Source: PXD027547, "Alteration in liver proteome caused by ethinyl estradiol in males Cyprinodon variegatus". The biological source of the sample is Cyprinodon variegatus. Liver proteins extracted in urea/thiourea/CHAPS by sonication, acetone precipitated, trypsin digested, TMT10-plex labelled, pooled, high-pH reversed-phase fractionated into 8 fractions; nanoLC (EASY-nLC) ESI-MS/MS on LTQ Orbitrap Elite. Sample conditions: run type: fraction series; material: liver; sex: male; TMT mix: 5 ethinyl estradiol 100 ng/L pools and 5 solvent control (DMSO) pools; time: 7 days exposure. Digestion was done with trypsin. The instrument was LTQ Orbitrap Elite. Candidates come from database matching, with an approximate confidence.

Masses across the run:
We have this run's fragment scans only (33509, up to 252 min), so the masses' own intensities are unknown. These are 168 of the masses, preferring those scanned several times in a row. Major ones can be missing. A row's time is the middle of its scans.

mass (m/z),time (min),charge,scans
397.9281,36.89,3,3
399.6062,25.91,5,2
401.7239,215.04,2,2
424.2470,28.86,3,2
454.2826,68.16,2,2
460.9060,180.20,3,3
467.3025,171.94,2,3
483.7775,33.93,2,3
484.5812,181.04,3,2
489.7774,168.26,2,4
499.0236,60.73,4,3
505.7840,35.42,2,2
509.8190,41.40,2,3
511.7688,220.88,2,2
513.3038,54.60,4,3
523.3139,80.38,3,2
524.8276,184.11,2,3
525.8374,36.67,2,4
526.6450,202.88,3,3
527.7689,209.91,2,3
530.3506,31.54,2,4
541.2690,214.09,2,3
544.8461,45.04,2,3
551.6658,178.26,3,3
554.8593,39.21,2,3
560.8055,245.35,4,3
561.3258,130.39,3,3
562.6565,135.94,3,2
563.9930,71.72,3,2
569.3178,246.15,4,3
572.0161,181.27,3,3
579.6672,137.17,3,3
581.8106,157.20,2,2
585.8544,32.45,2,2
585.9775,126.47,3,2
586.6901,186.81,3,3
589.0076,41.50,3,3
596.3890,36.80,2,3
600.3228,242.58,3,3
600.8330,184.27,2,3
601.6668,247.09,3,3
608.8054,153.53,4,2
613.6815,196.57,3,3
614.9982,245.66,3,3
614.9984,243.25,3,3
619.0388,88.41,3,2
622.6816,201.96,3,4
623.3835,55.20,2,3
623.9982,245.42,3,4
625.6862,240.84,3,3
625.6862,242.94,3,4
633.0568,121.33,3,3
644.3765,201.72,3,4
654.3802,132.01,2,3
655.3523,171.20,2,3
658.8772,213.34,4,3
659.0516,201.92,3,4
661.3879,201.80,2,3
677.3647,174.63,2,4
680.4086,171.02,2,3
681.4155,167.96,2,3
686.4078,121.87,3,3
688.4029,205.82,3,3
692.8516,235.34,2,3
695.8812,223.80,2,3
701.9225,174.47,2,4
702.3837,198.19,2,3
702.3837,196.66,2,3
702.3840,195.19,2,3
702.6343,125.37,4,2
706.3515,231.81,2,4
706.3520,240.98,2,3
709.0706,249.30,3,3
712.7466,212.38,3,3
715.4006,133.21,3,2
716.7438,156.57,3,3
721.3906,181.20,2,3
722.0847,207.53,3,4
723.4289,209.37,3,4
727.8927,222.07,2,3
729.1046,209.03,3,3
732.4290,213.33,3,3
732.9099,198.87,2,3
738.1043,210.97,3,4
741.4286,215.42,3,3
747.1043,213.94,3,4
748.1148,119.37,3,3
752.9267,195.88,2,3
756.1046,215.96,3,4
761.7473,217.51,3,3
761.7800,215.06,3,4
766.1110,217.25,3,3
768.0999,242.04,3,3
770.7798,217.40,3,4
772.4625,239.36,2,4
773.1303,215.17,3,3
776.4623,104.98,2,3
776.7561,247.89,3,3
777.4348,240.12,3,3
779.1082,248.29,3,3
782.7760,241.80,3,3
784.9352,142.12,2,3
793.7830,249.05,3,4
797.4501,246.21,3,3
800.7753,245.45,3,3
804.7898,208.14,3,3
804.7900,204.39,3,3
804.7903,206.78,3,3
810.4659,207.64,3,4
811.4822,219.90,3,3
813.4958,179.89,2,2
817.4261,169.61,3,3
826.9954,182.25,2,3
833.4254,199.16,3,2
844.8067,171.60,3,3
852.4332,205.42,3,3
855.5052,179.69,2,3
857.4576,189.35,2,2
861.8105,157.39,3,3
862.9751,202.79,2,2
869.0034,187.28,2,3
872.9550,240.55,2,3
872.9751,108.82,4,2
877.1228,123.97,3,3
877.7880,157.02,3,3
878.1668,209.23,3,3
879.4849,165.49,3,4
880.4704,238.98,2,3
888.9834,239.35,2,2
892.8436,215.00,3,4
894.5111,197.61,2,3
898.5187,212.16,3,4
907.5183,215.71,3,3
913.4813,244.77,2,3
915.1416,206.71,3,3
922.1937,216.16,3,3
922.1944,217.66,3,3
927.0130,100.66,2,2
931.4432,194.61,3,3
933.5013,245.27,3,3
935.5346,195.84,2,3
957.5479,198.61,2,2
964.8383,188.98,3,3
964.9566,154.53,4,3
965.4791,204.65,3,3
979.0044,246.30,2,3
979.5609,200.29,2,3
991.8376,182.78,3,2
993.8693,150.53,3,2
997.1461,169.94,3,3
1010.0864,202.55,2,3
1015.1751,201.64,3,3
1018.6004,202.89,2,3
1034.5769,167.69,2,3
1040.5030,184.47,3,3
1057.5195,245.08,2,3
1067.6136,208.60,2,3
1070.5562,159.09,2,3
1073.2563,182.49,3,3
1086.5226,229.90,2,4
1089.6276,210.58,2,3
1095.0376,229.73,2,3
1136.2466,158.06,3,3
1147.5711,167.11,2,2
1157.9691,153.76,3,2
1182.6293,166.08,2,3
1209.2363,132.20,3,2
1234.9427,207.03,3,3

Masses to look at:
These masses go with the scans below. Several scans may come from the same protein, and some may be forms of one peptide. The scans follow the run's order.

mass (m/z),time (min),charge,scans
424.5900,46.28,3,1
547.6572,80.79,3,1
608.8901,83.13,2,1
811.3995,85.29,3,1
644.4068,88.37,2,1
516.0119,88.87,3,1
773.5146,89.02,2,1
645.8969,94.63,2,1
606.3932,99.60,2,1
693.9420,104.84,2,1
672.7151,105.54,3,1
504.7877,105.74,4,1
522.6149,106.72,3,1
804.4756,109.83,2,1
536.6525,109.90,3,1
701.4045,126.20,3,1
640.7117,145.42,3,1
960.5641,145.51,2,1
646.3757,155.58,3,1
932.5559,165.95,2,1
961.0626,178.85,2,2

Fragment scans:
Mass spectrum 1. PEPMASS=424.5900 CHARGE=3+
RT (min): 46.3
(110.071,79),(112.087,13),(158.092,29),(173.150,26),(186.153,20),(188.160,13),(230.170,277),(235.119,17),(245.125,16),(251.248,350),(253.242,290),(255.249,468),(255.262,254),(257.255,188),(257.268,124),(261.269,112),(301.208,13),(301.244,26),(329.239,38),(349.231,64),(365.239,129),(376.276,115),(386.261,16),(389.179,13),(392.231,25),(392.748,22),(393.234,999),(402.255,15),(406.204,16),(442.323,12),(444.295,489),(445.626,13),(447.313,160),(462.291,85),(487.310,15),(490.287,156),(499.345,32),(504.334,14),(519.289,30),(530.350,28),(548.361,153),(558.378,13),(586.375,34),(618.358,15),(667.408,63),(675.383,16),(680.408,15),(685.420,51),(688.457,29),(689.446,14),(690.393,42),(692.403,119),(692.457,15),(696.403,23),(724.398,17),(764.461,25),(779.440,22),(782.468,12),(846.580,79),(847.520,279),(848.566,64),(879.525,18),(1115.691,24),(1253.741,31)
Call: (+229.16)-YPPHTAK(+229.16) (confidence 99%)
Source protein: Aldehyde dehydrogenase (A0A3Q2CZ18)
Annotated peaks: b1 = 393.234, tag ion = 230.170, y2 = 447.313, b2 = 490.287, y3 = 548.361, a1 = 365.239, y1 = 376.276, a2 = 462.291, imm H = 110.071, y4-H2O = 667.408, y4 = 685.420, y3-H2O = 530.350, y5-H2O = 764.461, a4 = 696.403, y6 = 879.525, b4 = 724.398, y5 = 782.468

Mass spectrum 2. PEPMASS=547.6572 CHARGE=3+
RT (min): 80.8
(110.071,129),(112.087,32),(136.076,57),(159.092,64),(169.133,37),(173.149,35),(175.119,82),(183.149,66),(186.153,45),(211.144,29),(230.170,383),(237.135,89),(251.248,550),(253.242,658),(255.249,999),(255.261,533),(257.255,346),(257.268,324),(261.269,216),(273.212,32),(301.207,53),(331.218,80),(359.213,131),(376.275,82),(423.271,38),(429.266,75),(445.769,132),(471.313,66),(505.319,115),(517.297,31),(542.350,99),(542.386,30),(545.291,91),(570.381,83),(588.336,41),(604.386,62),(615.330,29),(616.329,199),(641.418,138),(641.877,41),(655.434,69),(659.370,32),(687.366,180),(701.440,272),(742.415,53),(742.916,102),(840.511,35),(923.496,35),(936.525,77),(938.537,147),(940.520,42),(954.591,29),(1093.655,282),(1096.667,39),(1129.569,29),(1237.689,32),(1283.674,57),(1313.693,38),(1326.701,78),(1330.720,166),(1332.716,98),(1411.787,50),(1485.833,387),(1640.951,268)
Call: (+229.16)-EWAAPRPVEK(+229.16) (confidence 99%)
Source protein: Aldehyde dehydrogenase (A0A3Q2CZ18)
Annotated peaks: tag ion = 230.170, y4 = 701.440, p = 1640.951, b3 = 616.329, b4 = 687.366, b1 = 359.213, y2 = 505.319, b2 = 545.291, y1 = 376.275, a1 = 331.218, imm W = 159.092, y3 = 604.386, b6 = 940.520, a3 = 588.336, y9^2+ = 641.877, y8 = 1096.667, y5-NH3 = 840.511, b6-NH3 = 923.496, a4 = 659.370, imm R-NH3 = 112.087, a2 = 517.297, y6 = 954.591

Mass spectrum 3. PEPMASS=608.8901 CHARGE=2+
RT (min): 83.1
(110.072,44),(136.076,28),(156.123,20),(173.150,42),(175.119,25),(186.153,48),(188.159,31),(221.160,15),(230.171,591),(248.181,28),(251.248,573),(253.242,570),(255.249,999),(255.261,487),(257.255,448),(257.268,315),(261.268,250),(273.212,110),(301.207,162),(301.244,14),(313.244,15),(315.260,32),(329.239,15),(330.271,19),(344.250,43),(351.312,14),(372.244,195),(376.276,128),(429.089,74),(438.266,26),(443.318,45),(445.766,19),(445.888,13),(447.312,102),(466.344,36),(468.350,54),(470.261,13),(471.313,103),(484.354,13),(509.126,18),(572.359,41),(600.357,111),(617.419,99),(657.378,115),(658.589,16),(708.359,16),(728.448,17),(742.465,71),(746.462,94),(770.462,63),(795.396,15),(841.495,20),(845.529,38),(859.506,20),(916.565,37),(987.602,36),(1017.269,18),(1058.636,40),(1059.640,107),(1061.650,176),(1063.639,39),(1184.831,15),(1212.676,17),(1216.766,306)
Call: (+229.16)-AAVEGLAK(+229.16) (confidence 99%)
Source protein: Aminoacyl tRNA synthetase complex interacting multifunctional protein 2 (A0A3Q2FVV9)
Annotated peaks: tag ion = 230.171, p = 1216.766, b2 = 372.244, b1 = 301.207, y1 = 376.276, b5 = 657.378, b4 = 600.357, a1 = 273.212, b3 = 471.313, y2 = 447.312, y4 = 617.419, y5 = 746.462, a6 = 742.465, b6 = 770.462, a3 = 443.318, a2 = 344.250, a4 = 572.359, y6 = 845.529, y7 = 916.565, b7 = 841.495, y5-H2O = 728.448

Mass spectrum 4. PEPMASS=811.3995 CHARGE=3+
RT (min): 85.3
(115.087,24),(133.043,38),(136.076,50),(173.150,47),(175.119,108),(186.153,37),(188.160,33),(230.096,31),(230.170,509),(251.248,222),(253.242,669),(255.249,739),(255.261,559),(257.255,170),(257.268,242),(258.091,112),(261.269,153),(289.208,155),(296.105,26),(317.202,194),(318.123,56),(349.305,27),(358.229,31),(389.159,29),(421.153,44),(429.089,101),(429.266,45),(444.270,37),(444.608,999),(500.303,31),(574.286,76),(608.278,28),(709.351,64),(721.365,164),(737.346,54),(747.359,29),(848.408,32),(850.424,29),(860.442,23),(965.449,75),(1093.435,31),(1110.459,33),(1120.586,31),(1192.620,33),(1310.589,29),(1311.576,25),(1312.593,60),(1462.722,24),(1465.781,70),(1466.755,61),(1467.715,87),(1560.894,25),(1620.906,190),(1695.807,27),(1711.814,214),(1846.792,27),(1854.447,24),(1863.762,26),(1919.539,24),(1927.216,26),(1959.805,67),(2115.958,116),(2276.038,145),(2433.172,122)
Call: (+229.16)-SPC(+57.02)YIDK(+229.16)NC(+57.02)DITTAC(+57.02)R (confidence 99%)
Source protein: Aldehyde dehydrogenase (A0A3Q2CZ18)
Annotated peaks: tag ion = 230.170, b10 = 1711.814, b1 = 317.202, y6 = 721.365, a1 = 289.208, y15 = 2115.958, y1 = 175.119, y10 = 1467.715, b3 = 574.286, b6 = 965.449, a4 = 709.351, y2-NH3 = 318.123, b4 = 737.346, imm Y = 136.076, internal PC(+57.02)Y = 421.153, imm C(cam) = 133.043, y9 = 1110.459, y12^2+ = 848.408, y9-NH3 = 1093.435, b5 = 850.424, internal DK(+229.16)NC(+57.02) = 747.359, y3-NH3 = 389.159, y5 = 608.278, y12 = 1695.807

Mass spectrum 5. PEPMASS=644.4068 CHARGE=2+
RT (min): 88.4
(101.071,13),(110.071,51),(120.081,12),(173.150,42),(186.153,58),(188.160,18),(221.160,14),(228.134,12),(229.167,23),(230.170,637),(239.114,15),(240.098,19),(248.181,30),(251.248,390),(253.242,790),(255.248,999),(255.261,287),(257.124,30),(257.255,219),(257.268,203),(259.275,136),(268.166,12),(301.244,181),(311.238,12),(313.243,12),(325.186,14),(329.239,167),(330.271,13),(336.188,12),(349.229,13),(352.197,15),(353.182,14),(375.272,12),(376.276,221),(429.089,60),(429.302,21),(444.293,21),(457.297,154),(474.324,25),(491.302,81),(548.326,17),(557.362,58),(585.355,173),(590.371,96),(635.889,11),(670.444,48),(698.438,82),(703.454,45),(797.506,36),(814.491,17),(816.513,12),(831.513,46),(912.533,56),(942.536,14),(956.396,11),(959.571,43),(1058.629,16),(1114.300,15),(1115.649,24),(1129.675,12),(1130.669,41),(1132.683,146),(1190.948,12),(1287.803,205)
Call: (+229.16)-VQQIVDK(+229.16) (confidence 99%)
Source protein: Cystatin-B (A0A3Q2CHW3)
Annotated peaks: tag ion = 230.170, y1 = 376.276, p = 1287.803, a1 = 301.244, b3 = 585.355, b1 = 329.239, b2 = 457.297, y3 = 590.371, b4 = 698.438, y2 = 491.302, a3 = 557.362, b6 = 912.533, a4 = 670.444, y5 = 831.513, y4 = 703.454, y6 = 959.571, b5 = 797.506, a2 = 429.302, y5-NH3 = 814.491, y6-NH3 = 942.536, imm Q = 101.071, p-NH3^2+ = 635.889

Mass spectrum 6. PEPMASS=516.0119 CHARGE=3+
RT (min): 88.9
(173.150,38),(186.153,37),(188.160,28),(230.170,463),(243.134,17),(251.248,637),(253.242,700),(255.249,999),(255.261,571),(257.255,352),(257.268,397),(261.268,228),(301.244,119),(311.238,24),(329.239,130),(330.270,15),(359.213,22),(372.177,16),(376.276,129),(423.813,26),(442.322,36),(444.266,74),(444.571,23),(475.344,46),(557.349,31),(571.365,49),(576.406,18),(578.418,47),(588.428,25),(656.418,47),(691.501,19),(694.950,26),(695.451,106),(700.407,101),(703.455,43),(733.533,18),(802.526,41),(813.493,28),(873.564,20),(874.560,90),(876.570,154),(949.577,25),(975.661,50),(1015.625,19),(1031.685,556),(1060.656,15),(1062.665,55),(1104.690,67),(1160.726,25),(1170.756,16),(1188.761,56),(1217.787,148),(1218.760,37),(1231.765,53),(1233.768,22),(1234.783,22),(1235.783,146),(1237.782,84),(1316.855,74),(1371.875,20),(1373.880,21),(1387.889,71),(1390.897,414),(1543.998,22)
Call: (+229.16)-VIEEIK(+229.16)K(+229.16) (confidence 90%)
Source protein: Aldehyde dehydrogenase (A0A3Q2CZ18)
Annotated peaks: tag ion = 230.170, y6 = 1217.787, b1 = 329.239, y1 = 376.276, a1 = 301.244, b4 = 700.407, y4 = 975.661, b3 = 571.365, b2 = 442.322, b5 = 813.493, y3^2+ = 423.813, y2 = 733.533, b6 = 1170.756

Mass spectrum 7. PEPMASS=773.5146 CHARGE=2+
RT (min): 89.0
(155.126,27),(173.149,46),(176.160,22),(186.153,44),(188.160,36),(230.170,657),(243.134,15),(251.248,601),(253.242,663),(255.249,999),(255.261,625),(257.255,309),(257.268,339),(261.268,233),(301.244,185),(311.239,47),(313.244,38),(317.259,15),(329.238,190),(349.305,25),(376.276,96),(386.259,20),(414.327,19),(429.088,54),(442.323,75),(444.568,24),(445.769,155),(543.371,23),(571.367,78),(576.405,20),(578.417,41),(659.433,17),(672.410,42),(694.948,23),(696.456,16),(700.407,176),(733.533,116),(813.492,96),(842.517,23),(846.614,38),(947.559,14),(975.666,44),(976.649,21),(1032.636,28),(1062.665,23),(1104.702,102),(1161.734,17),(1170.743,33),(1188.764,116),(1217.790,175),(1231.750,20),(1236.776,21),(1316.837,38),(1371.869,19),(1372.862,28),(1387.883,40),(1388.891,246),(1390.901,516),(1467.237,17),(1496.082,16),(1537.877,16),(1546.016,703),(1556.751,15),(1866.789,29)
The same neutral mass as scan 6, in a different charge state and at about the same time. Shared peaks include scan 6's b3, b4, b5, b6, y1, y2, y4 and y6.
Call: (+229.16)-VIEEIK(+229.16)K(+229.16) (confidence 99%)
Source protein: Aldehyde dehydrogenase (A0A3Q2CZ18)
Annotated peaks: p = 1546.016, tag ion = 230.170, b1 = 329.238, a1 = 301.244, b4 = 700.407, y6 = 1217.790, y2 = 733.533, y5 = 1104.702, b5 = 813.492, y1 = 376.276, b3 = 571.367, b2 = 442.323, y4 = 975.666, a4 = 672.410, y3 = 846.614, b6 = 1170.743, a3 = 543.371, a2 = 414.327

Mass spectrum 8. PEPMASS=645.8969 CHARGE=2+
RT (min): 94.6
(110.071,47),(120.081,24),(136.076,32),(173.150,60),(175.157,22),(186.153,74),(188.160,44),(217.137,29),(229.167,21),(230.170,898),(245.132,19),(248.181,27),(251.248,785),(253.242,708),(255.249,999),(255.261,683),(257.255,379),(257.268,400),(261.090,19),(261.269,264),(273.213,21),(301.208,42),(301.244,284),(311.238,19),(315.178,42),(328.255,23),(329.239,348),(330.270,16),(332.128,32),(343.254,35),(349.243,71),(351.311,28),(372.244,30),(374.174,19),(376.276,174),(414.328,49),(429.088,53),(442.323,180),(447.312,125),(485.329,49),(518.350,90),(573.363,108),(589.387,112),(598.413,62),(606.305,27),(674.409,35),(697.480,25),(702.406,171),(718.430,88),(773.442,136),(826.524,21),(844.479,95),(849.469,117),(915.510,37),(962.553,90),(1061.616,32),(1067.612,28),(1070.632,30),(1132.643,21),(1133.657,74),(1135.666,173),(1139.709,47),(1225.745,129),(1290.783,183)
Call: (+229.16)-VIMEAAAK(+229.16) (confidence 99%)
Source protein: Aldehyde dehydrogenase (A0A3Q2CZ18)
Annotated peaks: tag ion = 230.170, b1 = 329.239, a1 = 301.244, p = 1290.783, b2 = 442.323, y1 = 376.276, b4 = 702.406, b5 = 773.442, y2 = 447.312, y6 = 849.469, y4 = 589.387, b3 = 573.363, b6 = 844.479, y3 = 518.350, y7 = 962.553, y5 = 718.430, a2 = 414.328, b7 = 915.510, a4 = 674.409, internal MEA = 332.128, internal IME = 374.174

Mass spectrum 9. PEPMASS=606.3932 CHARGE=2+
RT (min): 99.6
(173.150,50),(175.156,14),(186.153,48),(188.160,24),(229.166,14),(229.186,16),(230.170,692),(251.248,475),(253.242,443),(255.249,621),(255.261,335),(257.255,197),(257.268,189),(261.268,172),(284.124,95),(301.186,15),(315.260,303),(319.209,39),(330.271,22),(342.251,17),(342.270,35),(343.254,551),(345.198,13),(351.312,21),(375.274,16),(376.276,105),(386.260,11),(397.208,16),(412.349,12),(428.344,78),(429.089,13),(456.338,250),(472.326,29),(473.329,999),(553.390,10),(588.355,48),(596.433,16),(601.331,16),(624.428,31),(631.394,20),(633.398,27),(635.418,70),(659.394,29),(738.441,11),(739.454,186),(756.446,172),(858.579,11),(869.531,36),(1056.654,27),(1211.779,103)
Call: (+229.16)-LLPADPK(+229.16) (confidence 99%)
Source protein: Maleylacetoacetate isomerase (A0A3Q2EJS9)
Annotated peaks: y2 = 473.329, tag ion = 230.170, b1 = 343.254, a1 = 315.260, b2 = 456.338, b5 = 739.454, y5 = 756.446, y1 = 376.276, p = 1211.779, internal PAD = 284.124, a2 = 428.344, y3 = 588.355, y6 = 869.531, b4 = 624.428, y4 = 659.394, internal LPAD = 397.208, a4 = 596.433, y5-H2O = 738.441, b3 = 553.390

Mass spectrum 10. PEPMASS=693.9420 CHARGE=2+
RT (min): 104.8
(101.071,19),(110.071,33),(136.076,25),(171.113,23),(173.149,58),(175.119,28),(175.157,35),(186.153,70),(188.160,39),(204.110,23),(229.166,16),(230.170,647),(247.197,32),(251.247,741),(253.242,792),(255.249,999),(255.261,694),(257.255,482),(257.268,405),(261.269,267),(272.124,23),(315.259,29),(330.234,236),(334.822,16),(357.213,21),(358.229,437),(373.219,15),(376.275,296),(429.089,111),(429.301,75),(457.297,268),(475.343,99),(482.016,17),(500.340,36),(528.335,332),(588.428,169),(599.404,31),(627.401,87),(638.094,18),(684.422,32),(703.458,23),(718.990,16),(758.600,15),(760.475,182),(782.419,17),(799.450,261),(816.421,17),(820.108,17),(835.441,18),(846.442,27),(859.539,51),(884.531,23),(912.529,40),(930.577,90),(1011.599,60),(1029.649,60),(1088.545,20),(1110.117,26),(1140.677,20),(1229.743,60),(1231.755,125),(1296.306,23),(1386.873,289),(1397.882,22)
Call: (+229.16)-QVAVGDLVK(+229.16) (confidence 99%)
Source protein: Phospholipid-transporting ATPase (A0A3Q2GEP9)
Annotated peaks: tag ion = 230.170, b1 = 358.229, b3 = 528.335, y1 = 376.275, p = 1386.873, b2 = 457.297, b6 = 799.450, a1 = 330.234, y5 = 760.475, y3 = 588.428, y2 = 475.343, y7 = 930.577, b4 = 627.401, a2 = 429.301, b8 = 1011.599, y8 = 1029.649, y6 = 859.539, b7 = 912.529, a3 = 500.340, b5 = 684.422, a4 = 599.404, internal VGD = 272.124, y4 = 703.458, imm Q = 101.071, b6-NH3 = 782.419

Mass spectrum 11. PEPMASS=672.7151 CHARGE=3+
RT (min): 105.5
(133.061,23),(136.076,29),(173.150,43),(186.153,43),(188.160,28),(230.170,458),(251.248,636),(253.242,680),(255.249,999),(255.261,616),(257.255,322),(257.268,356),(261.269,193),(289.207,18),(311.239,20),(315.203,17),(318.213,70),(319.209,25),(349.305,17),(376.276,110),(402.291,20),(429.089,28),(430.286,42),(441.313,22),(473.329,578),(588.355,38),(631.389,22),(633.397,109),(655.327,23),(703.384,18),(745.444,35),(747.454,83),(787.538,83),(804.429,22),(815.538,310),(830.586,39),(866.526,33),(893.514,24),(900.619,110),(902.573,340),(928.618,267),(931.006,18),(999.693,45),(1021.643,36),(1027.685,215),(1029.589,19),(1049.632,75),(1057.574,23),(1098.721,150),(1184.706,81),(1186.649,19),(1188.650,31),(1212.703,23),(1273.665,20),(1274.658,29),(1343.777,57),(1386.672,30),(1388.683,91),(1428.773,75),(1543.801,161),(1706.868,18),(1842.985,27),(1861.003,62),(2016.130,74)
Call: (+229.16)-SIK(+229.16)DFYTDDPK(+229.16) (confidence 99%)
Source protein: Aldehyde dehydrogenase (A0A3Q2CZ18)
Annotated peaks: y2 = 473.329, tag ion = 230.170, b4 = 902.573, b9 = 1543.801, y1 = 376.276, b3 = 787.538, a6 = 1184.706, b8 = 1428.773, b5 = 1049.632, p = 2016.130, b2 = 430.286, y3 = 588.355, a5 = 1021.643, imm Y = 136.076, b6 = 1212.703, y5 = 804.429, a2 = 402.291, a1 = 289.207, y4 = 703.384

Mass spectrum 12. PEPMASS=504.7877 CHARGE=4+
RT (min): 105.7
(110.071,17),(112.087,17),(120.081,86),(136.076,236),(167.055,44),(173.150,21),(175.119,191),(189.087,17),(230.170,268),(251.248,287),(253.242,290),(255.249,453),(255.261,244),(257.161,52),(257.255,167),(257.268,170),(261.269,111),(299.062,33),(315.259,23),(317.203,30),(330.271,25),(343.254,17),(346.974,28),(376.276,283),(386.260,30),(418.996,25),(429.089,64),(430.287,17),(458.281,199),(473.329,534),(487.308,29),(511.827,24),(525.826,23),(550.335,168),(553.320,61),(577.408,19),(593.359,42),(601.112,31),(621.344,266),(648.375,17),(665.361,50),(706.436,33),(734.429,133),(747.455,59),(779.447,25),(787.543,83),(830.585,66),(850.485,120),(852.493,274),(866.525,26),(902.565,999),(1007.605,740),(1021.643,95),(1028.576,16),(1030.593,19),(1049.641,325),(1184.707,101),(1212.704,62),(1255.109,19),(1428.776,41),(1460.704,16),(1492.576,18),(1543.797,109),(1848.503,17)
The same neutral mass as scan 11, in a different charge state and at about the same time. Shared peaks include scan 11's b3, b4, b5, b6, b8, b9, y1 and y2.
Call: (+229.16)-SIK(+229.16)DFYTDDPK(+229.16) (confidence 99%)
Source protein: Aldehyde dehydrogenase (A0A3Q2CZ18)
Annotated peaks: b4 = 902.565, y2 = 473.329, b5 = 1049.641, y1 = 376.276, tag ion = 230.170, imm Y = 136.076, b9 = 1543.797, a6 = 1184.707, a5 = 1021.643, imm F = 120.081, b3 = 787.543, b6 = 1212.704, b8 = 1428.776, b1 = 317.203, b7-H2O^2+ = 648.375, b2 = 430.287

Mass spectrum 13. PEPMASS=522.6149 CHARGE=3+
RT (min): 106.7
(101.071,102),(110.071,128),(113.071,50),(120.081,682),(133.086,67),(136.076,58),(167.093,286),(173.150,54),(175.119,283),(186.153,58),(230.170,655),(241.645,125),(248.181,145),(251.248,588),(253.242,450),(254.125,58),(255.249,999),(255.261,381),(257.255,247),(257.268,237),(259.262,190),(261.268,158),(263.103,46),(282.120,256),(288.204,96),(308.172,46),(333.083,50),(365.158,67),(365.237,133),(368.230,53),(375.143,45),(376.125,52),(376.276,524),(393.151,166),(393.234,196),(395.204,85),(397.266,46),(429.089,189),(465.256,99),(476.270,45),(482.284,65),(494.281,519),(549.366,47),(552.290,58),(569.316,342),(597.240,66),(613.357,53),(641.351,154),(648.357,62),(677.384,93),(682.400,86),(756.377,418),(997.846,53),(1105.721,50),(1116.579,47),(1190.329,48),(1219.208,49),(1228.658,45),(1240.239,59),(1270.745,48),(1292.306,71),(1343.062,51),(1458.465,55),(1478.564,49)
Call: (+229.16)-YTFDQLSH(+57.02)LR (confidence 90%)
Source protein: Aldehyde dehydrogenase (A0A3Q2CZ18)
Annotated peaks: imm F = 120.081, tag ion = 230.170, b2 = 494.281, b4 = 756.377, y4 = 569.316, y1 = 175.119, b1 = 393.234, b3 = 641.351, a1 = 365.237, imm H = 110.071, y3^2+ = 241.645, imm Q = 101.071, y3-NH3 = 465.256, y2 = 288.204, y5 = 682.400, internal LSH(+57.02) = 395.204, y3 = 482.284, y4-NH3 = 552.290, imm Y = 136.076, a3 = 613.357, b2-H2O = 476.270

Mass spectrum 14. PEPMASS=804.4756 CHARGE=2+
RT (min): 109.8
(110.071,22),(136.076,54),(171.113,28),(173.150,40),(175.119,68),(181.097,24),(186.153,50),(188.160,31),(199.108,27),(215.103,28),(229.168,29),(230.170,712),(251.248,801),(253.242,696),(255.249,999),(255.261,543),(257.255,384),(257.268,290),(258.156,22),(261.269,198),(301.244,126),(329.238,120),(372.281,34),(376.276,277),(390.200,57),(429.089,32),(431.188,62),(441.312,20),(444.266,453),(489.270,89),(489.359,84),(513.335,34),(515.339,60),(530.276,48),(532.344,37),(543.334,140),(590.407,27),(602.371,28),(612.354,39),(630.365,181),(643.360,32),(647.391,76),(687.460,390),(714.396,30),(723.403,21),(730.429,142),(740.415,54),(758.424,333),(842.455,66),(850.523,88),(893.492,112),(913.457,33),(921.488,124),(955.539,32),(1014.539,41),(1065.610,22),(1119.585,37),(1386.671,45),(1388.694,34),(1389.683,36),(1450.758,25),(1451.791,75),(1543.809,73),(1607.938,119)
Call: (+229.16)-VDVSQYPTIK(+229.16) (confidence 99%)
Source protein: Maleylacetoacetate isomerase (A0A3Q2EJS9)
Annotated peaks: tag ion = 230.170, b2 = 444.266, y4 = 687.460, b5 = 758.424, y1 = 376.276, b4 = 630.365, a5 = 730.429, b3 = 543.334, a1 = 301.244, b6 = 921.488, b1 = 329.238, p = 1607.938, a6 = 893.492, y5 = 850.523, y2 = 489.359, a3 = 515.339, imm Y = 136.076, b5-H2O = 740.415, b4-H2O = 612.354, b8 = 1119.585, a4 = 602.371, y3 = 590.407, y7 = 1065.610

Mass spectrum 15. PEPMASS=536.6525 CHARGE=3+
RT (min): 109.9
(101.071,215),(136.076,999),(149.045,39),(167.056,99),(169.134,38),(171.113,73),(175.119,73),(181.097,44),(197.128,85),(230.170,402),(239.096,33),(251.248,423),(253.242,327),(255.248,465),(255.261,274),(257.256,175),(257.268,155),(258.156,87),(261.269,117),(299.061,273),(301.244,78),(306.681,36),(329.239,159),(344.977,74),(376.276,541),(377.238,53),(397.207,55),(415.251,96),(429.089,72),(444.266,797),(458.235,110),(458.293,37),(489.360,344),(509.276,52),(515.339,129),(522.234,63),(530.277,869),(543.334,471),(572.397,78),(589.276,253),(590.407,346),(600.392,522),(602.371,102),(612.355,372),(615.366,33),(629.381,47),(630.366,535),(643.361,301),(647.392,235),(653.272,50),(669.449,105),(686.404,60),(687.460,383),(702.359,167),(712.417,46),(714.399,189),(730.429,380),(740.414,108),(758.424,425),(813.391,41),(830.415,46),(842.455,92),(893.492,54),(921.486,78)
The same neutral mass as scan 14, in a different charge state and at about the same time. The peaks in common include scan 14's b3, b4, b5, b6, y1, y2, y3 and y4.
Call: (+229.16)-VDVSQYPTIK(+229.16) (confidence 99%)
Source protein: Maleylacetoacetate isomerase (A0A3Q2EJS9)
Annotated peaks: imm Y = 136.076, b2 = 444.266, y1 = 376.276, b4 = 630.366, b3 = 543.334, b5 = 758.424, tag ion = 230.170, y4 = 687.460, a5 = 730.429, b4-H2O = 612.355, y3 = 590.407, y2 = 489.360, imm Q = 101.071, b1 = 329.239, a3 = 515.339, b5-H2O = 740.414, y4-H2O = 669.449, a4 = 602.371, y3-H2O = 572.397, a1 = 301.244, b6 = 921.486, a6 = 893.492

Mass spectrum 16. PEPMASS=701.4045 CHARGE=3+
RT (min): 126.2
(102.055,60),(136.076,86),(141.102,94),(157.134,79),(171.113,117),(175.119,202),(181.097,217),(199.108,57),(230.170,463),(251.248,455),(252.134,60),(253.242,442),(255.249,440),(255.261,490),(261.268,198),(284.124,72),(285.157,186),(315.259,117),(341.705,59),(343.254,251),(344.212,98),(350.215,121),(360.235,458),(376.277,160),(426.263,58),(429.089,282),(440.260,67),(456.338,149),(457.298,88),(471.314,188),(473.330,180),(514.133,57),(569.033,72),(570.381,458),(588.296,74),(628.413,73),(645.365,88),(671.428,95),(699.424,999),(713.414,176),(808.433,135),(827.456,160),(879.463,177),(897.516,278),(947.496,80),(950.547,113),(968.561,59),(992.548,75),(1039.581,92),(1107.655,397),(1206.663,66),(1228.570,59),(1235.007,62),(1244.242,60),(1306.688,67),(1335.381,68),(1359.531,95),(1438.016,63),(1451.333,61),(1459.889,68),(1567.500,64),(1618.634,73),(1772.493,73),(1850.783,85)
Call: (+229.16)-LQNQNPAPLGPDQVLLR (confidence 90%)
Source protein: Phospholipid-transporting ATPase (A0A3Q2GEP9)
Annotated peaks: tag ion = 230.170, y10 = 1107.655, y8 = 897.516, b1 = 343.254, y1 = 175.119, b2 = 471.314, b4 = 713.414, b5 = 827.456, a1 = 315.259, y5 = 628.413, y8-H2O^2+ = 440.260

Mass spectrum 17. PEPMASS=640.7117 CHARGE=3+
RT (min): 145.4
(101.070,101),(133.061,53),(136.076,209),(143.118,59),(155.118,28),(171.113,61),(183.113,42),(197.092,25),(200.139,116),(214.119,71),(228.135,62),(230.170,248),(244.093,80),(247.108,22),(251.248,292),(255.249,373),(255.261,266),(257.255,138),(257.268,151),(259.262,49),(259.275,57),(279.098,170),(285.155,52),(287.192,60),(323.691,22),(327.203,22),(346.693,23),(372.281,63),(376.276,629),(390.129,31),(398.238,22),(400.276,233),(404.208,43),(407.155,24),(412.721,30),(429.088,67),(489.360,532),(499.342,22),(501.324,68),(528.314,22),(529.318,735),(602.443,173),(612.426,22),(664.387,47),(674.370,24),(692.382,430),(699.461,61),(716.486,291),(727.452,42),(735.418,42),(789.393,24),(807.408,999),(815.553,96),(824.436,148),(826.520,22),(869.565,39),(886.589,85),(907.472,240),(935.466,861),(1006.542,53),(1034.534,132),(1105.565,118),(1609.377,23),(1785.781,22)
Call: (+229.16)-GIEYDQVAVNLIK(+229.16) (confidence 99%)
Source protein: Maleylacetoacetate isomerase (A0A3Q2EJS9)
Annotated peaks: b5 = 807.408, b6 = 935.466, b3 = 529.318, y1 = 376.276, y2 = 489.360, b4 = 692.382, y4 = 716.486, tag ion = 230.170, a6 = 907.472, b2 = 400.276, imm Y = 136.076, y3 = 602.443, internal YD = 279.098, b7 = 1034.534, b8 = 1105.565, internal QV-CO = 200.139, imm Q = 101.070, y5 = 815.553, y6 = 886.589, internal DQ = 244.093, internal VN = 214.119, a3 = 501.324, a2 = 372.281, internal QV = 228.135, y4-NH3 = 699.461, internal VA = 171.113, b1 = 287.192, internal VA-CO = 143.118, a7 = 1006.542, internal AVN = 285.155, a4 = 664.387, y6-NH3 = 869.565, b5-H2O = 789.393, b4-H2O = 674.370, internal YDQ = 407.155, internal QVAV = 398.238, internal VNL = 327.203

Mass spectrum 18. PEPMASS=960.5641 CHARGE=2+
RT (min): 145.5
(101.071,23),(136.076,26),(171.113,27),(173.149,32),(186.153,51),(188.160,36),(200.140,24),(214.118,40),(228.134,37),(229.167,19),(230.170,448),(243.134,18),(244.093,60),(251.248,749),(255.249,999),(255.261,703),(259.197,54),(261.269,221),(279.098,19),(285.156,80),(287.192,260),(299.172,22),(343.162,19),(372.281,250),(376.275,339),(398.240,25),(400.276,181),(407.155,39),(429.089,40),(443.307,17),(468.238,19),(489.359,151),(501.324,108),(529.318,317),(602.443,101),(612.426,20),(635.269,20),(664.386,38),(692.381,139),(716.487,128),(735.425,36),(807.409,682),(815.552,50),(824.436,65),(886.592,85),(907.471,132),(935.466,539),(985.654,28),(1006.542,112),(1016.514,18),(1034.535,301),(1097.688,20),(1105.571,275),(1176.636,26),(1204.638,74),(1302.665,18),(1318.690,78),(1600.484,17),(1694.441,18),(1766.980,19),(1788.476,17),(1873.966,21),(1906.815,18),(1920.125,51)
Same neutral mass as scan 17, in a different charge state and at about the same time. Shared peaks include that scan's b7, b8, y1, y2, y3, y4, y5 and y6.
Call: (+229.16)-GIEYDQVAVNLIK(+229.16) (confidence 99%)
Source protein: Maleylacetoacetate isomerase (A0A3Q2EJS9)
Annotated peaks: b5 = 807.409, b6 = 935.466, tag ion = 230.170, y1 = 376.275, b3 = 529.318, b7 = 1034.535, b8 = 1105.571, b1 = 287.192, a2 = 372.281, b2 = 400.276, y2 = 489.359, b4 = 692.381, a6 = 907.471, y4 = 716.487, a7 = 1006.542, a3 = 501.324, y3 = 602.443, y6 = 886.592, internal AVN = 285.156, b10 = 1318.690, b9 = 1204.638, internal DQ = 244.093, a1 = 259.197, p = 1920.125, y5 = 815.552, internal VN = 214.118, internal YDQ = 407.155, a4 = 664.386, internal QV = 228.134, y7 = 985.654, internal VA = 171.113, imm Y = 136.076, internal QVAV = 398.240, internal QV-CO = 200.140, imm Q = 101.071, internal QVA = 299.172, internal YD = 279.098, internal DQV = 343.162, internal IE = 243.134

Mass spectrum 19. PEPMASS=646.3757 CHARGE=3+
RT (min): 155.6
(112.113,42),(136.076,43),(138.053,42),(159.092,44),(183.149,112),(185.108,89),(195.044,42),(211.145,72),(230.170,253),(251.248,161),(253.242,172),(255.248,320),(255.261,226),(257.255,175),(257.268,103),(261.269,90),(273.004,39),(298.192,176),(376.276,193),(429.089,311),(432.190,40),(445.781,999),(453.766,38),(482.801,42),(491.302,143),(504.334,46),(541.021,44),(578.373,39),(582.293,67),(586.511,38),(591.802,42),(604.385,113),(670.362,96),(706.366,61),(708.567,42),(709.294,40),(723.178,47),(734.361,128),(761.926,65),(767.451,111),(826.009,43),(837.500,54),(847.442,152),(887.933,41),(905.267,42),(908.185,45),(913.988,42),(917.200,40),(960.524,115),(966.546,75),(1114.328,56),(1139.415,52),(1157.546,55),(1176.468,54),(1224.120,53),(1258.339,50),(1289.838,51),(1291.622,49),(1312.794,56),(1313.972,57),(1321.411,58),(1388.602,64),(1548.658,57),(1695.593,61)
Call: (+229.16)-VM(+15.99)EELLPIYIDK(+229.16) (confidence 99%)
Source protein: Aldehyde dehydrogenase (A0A3Q2CZ18)
Annotated peaks: tag ion = 230.170, y1 = 376.276, b5 = 847.442, y2 = 491.302, b4 = 734.361, b6 = 960.524, y3 = 604.385, y4 = 767.451, b4-CH4SO = 670.362, a4 = 706.366, imm Y = 136.076

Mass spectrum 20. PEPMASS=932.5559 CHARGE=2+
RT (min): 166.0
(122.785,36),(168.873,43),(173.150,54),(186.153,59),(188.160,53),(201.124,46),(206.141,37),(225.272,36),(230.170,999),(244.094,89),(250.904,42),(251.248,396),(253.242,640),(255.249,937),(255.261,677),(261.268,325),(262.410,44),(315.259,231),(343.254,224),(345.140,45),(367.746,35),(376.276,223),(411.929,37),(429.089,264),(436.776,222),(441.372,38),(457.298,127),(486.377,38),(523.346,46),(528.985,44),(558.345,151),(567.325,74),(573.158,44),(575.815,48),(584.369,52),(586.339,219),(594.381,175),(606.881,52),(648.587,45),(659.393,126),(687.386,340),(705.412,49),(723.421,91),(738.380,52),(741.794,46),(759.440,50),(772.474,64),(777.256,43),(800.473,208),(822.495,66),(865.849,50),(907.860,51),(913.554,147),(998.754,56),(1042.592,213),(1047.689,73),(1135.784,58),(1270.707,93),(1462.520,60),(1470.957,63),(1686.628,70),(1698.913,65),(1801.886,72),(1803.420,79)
Call: (+229.16)-LNETLLEVEAFK(+229.16) (confidence 90%)
Source protein: Maleylacetoacetate isomerase (A0A3Q2EJS9)
Annotated peaks: tag ion = 230.170, b4 = 687.386, a1 = 315.259, b1 = 343.254, y1 = 376.276, b3 = 586.339, b7 = 1042.592, b5 = 800.473, y3 = 594.381, a3 = 558.345, b6 = 913.554, b2 = 457.298, a4 = 659.393, b9 = 1270.707, y4 = 723.421, y5 = 822.495, a5 = 772.474, y4-H2O = 705.412, y2 = 523.346, internal NET = 345.140

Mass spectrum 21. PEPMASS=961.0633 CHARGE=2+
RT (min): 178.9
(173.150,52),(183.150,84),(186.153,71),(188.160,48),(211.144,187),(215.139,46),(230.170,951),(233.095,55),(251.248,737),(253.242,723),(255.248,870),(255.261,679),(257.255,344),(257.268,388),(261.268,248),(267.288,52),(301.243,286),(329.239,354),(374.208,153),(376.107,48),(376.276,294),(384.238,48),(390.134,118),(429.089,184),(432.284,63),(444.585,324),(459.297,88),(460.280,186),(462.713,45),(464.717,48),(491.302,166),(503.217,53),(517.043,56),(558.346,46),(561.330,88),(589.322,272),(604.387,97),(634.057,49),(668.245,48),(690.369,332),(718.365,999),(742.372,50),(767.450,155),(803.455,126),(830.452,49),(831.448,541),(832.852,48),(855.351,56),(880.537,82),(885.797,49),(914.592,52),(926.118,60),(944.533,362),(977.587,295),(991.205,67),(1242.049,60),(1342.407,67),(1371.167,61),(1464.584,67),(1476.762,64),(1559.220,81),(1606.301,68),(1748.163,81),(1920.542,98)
Against scan 19, this peptide measures about 15.99 Da lighter. Shared peaks include scan 19's y1, y2, y3 and y4. Shifted by that mass: that scan's b4 to 718.365, b5 to 831.448, b6 to 944.533.
Call: (+229.16)-VMEELLPIYIDK(+229.16) (confidence 99%)
Source protein: Aldehyde dehydrogenase (A0A3Q2CZ18)
Annotated peaks: b4 = 718.365, tag ion = 230.170, b5 = 831.448, b6 = 944.533, b1 = 329.239, a4 = 690.369, y6 = 977.587, y1 = 376.276, a1 = 301.243, b3 = 589.322, b2 = 460.280, y2 = 491.302, y4 = 767.450, internal PIY = 374.208, a5 = 803.455, internal MEE = 390.134, y3 = 604.387, a3 = 561.330, y5 = 880.537, a2 = 432.284, internal MEEL = 503.217

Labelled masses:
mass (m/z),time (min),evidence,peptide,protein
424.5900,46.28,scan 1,(+229.16)-YPPHTAK(+229.16),Aldehyde dehydrogenase (A0A3Q2CZ18)
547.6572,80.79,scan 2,(+229.16)-EWAAPRPVEK(+229.16),Aldehyde dehydrogenase (A0A3Q2CZ18)
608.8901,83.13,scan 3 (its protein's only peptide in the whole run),(+229.16)-AAVEGLAK(+229.16),Aminoacyl tRNA synthetase complex interacting multifunctional protein 2 (A0A3Q2FVV9) (rests on one peptide)
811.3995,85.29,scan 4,(+229.16)-SPC(+57.02)YIDK(+229.16)NC(+57.02)DITTAC(+57.02)R,Aldehyde dehydrogenase (A0A3Q2CZ18)
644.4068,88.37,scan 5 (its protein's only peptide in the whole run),(+229.16)-VQQIVDK(+229.16),Cystatin-B (A0A3Q2CHW3) (rests on one peptide)
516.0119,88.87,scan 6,(+229.16)-VIEEIK(+229.16)K(+229.16),Aldehyde dehydrogenase (A0A3Q2CZ18)
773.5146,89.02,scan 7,(+229.16)-VIEEIK(+229.16)K(+229.16),Aldehyde dehydrogenase (A0A3Q2CZ18)
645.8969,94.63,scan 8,(+229.16)-VIMEAAAK(+229.16),Aldehyde dehydrogenase (A0A3Q2CZ18)
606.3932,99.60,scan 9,(+229.16)-LLPADPK(+229.16),Maleylacetoacetate isomerase (A0A3Q2EJS9)
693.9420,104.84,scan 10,(+229.16)-QVAVGDLVK(+229.16),Phospholipid-transporting ATPase (A0A3Q2GEP9)
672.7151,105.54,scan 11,(+229.16)-SIK(+229.16)DFYTDDPK(+229.16),Aldehyde dehydrogenase (A0A3Q2CZ18)
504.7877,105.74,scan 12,(+229.16)-SIK(+229.16)DFYTDDPK(+229.16),Aldehyde dehydrogenase (A0A3Q2CZ18)
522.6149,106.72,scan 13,(+229.16)-YTFDQLSH(+57.02)LR,Aldehyde dehydrogenase (A0A3Q2CZ18)
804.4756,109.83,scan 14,(+229.16)-VDVSQYPTIK(+229.16),Maleylacetoacetate isomerase (A0A3Q2EJS9)
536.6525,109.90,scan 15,(+229.16)-VDVSQYPTIK(+229.16),Maleylacetoacetate isomerase (A0A3Q2EJS9)
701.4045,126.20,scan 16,(+229.16)-LQNQNPAPLGPDQVLLR,Phospholipid-transporting ATPase (A0A3Q2GEP9)
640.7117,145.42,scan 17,(+229.16)-GIEYDQVAVNLIK(+229.16),Maleylacetoacetate isomerase (A0A3Q2EJS9)
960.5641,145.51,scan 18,(+229.16)-GIEYDQVAVNLIK(+229.16),Maleylacetoacetate isomerase (A0A3Q2EJS9)
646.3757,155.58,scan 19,(+229.16)-VM(+15.99)EELLPIYIDK(+229.16),Aldehyde dehydrogenase (A0A3Q2CZ18)
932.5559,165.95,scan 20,(+229.16)-LNETLLEVEAFK(+229.16),Maleylacetoacetate isomerase (A0A3Q2EJS9)
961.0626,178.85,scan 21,(+229.16)-VMEELLPIYIDK(+229.16),Aldehyde dehydrogenase (A0A3Q2CZ18)

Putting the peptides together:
- Scans 1, 2, 4, 6, 7, 8, 11, 12, 13, 19 and 21: 8 peptides of Aldehyde dehydrogenase (A0A3Q2CZ18). These scans cover residues 80-89, 149-160, 195-202, 215-230, 260-277, 417-426 and 443-449 of its 489 residues.
- Scans 9, 14, 15, 17, 18 and 20: 4 peptides of Maleylacetoacetate isomerase (A0A3Q2EJS9). These scans cover residues 29-41, 89-95, 178-187 and 189-200 of its 216 residues.
- Scans 10 and 16: 2 peptides of Phospholipid-transporting ATPase (A0A3Q2GEP9). These scans cover residues 9-17 and 96-112 of its 615 residues.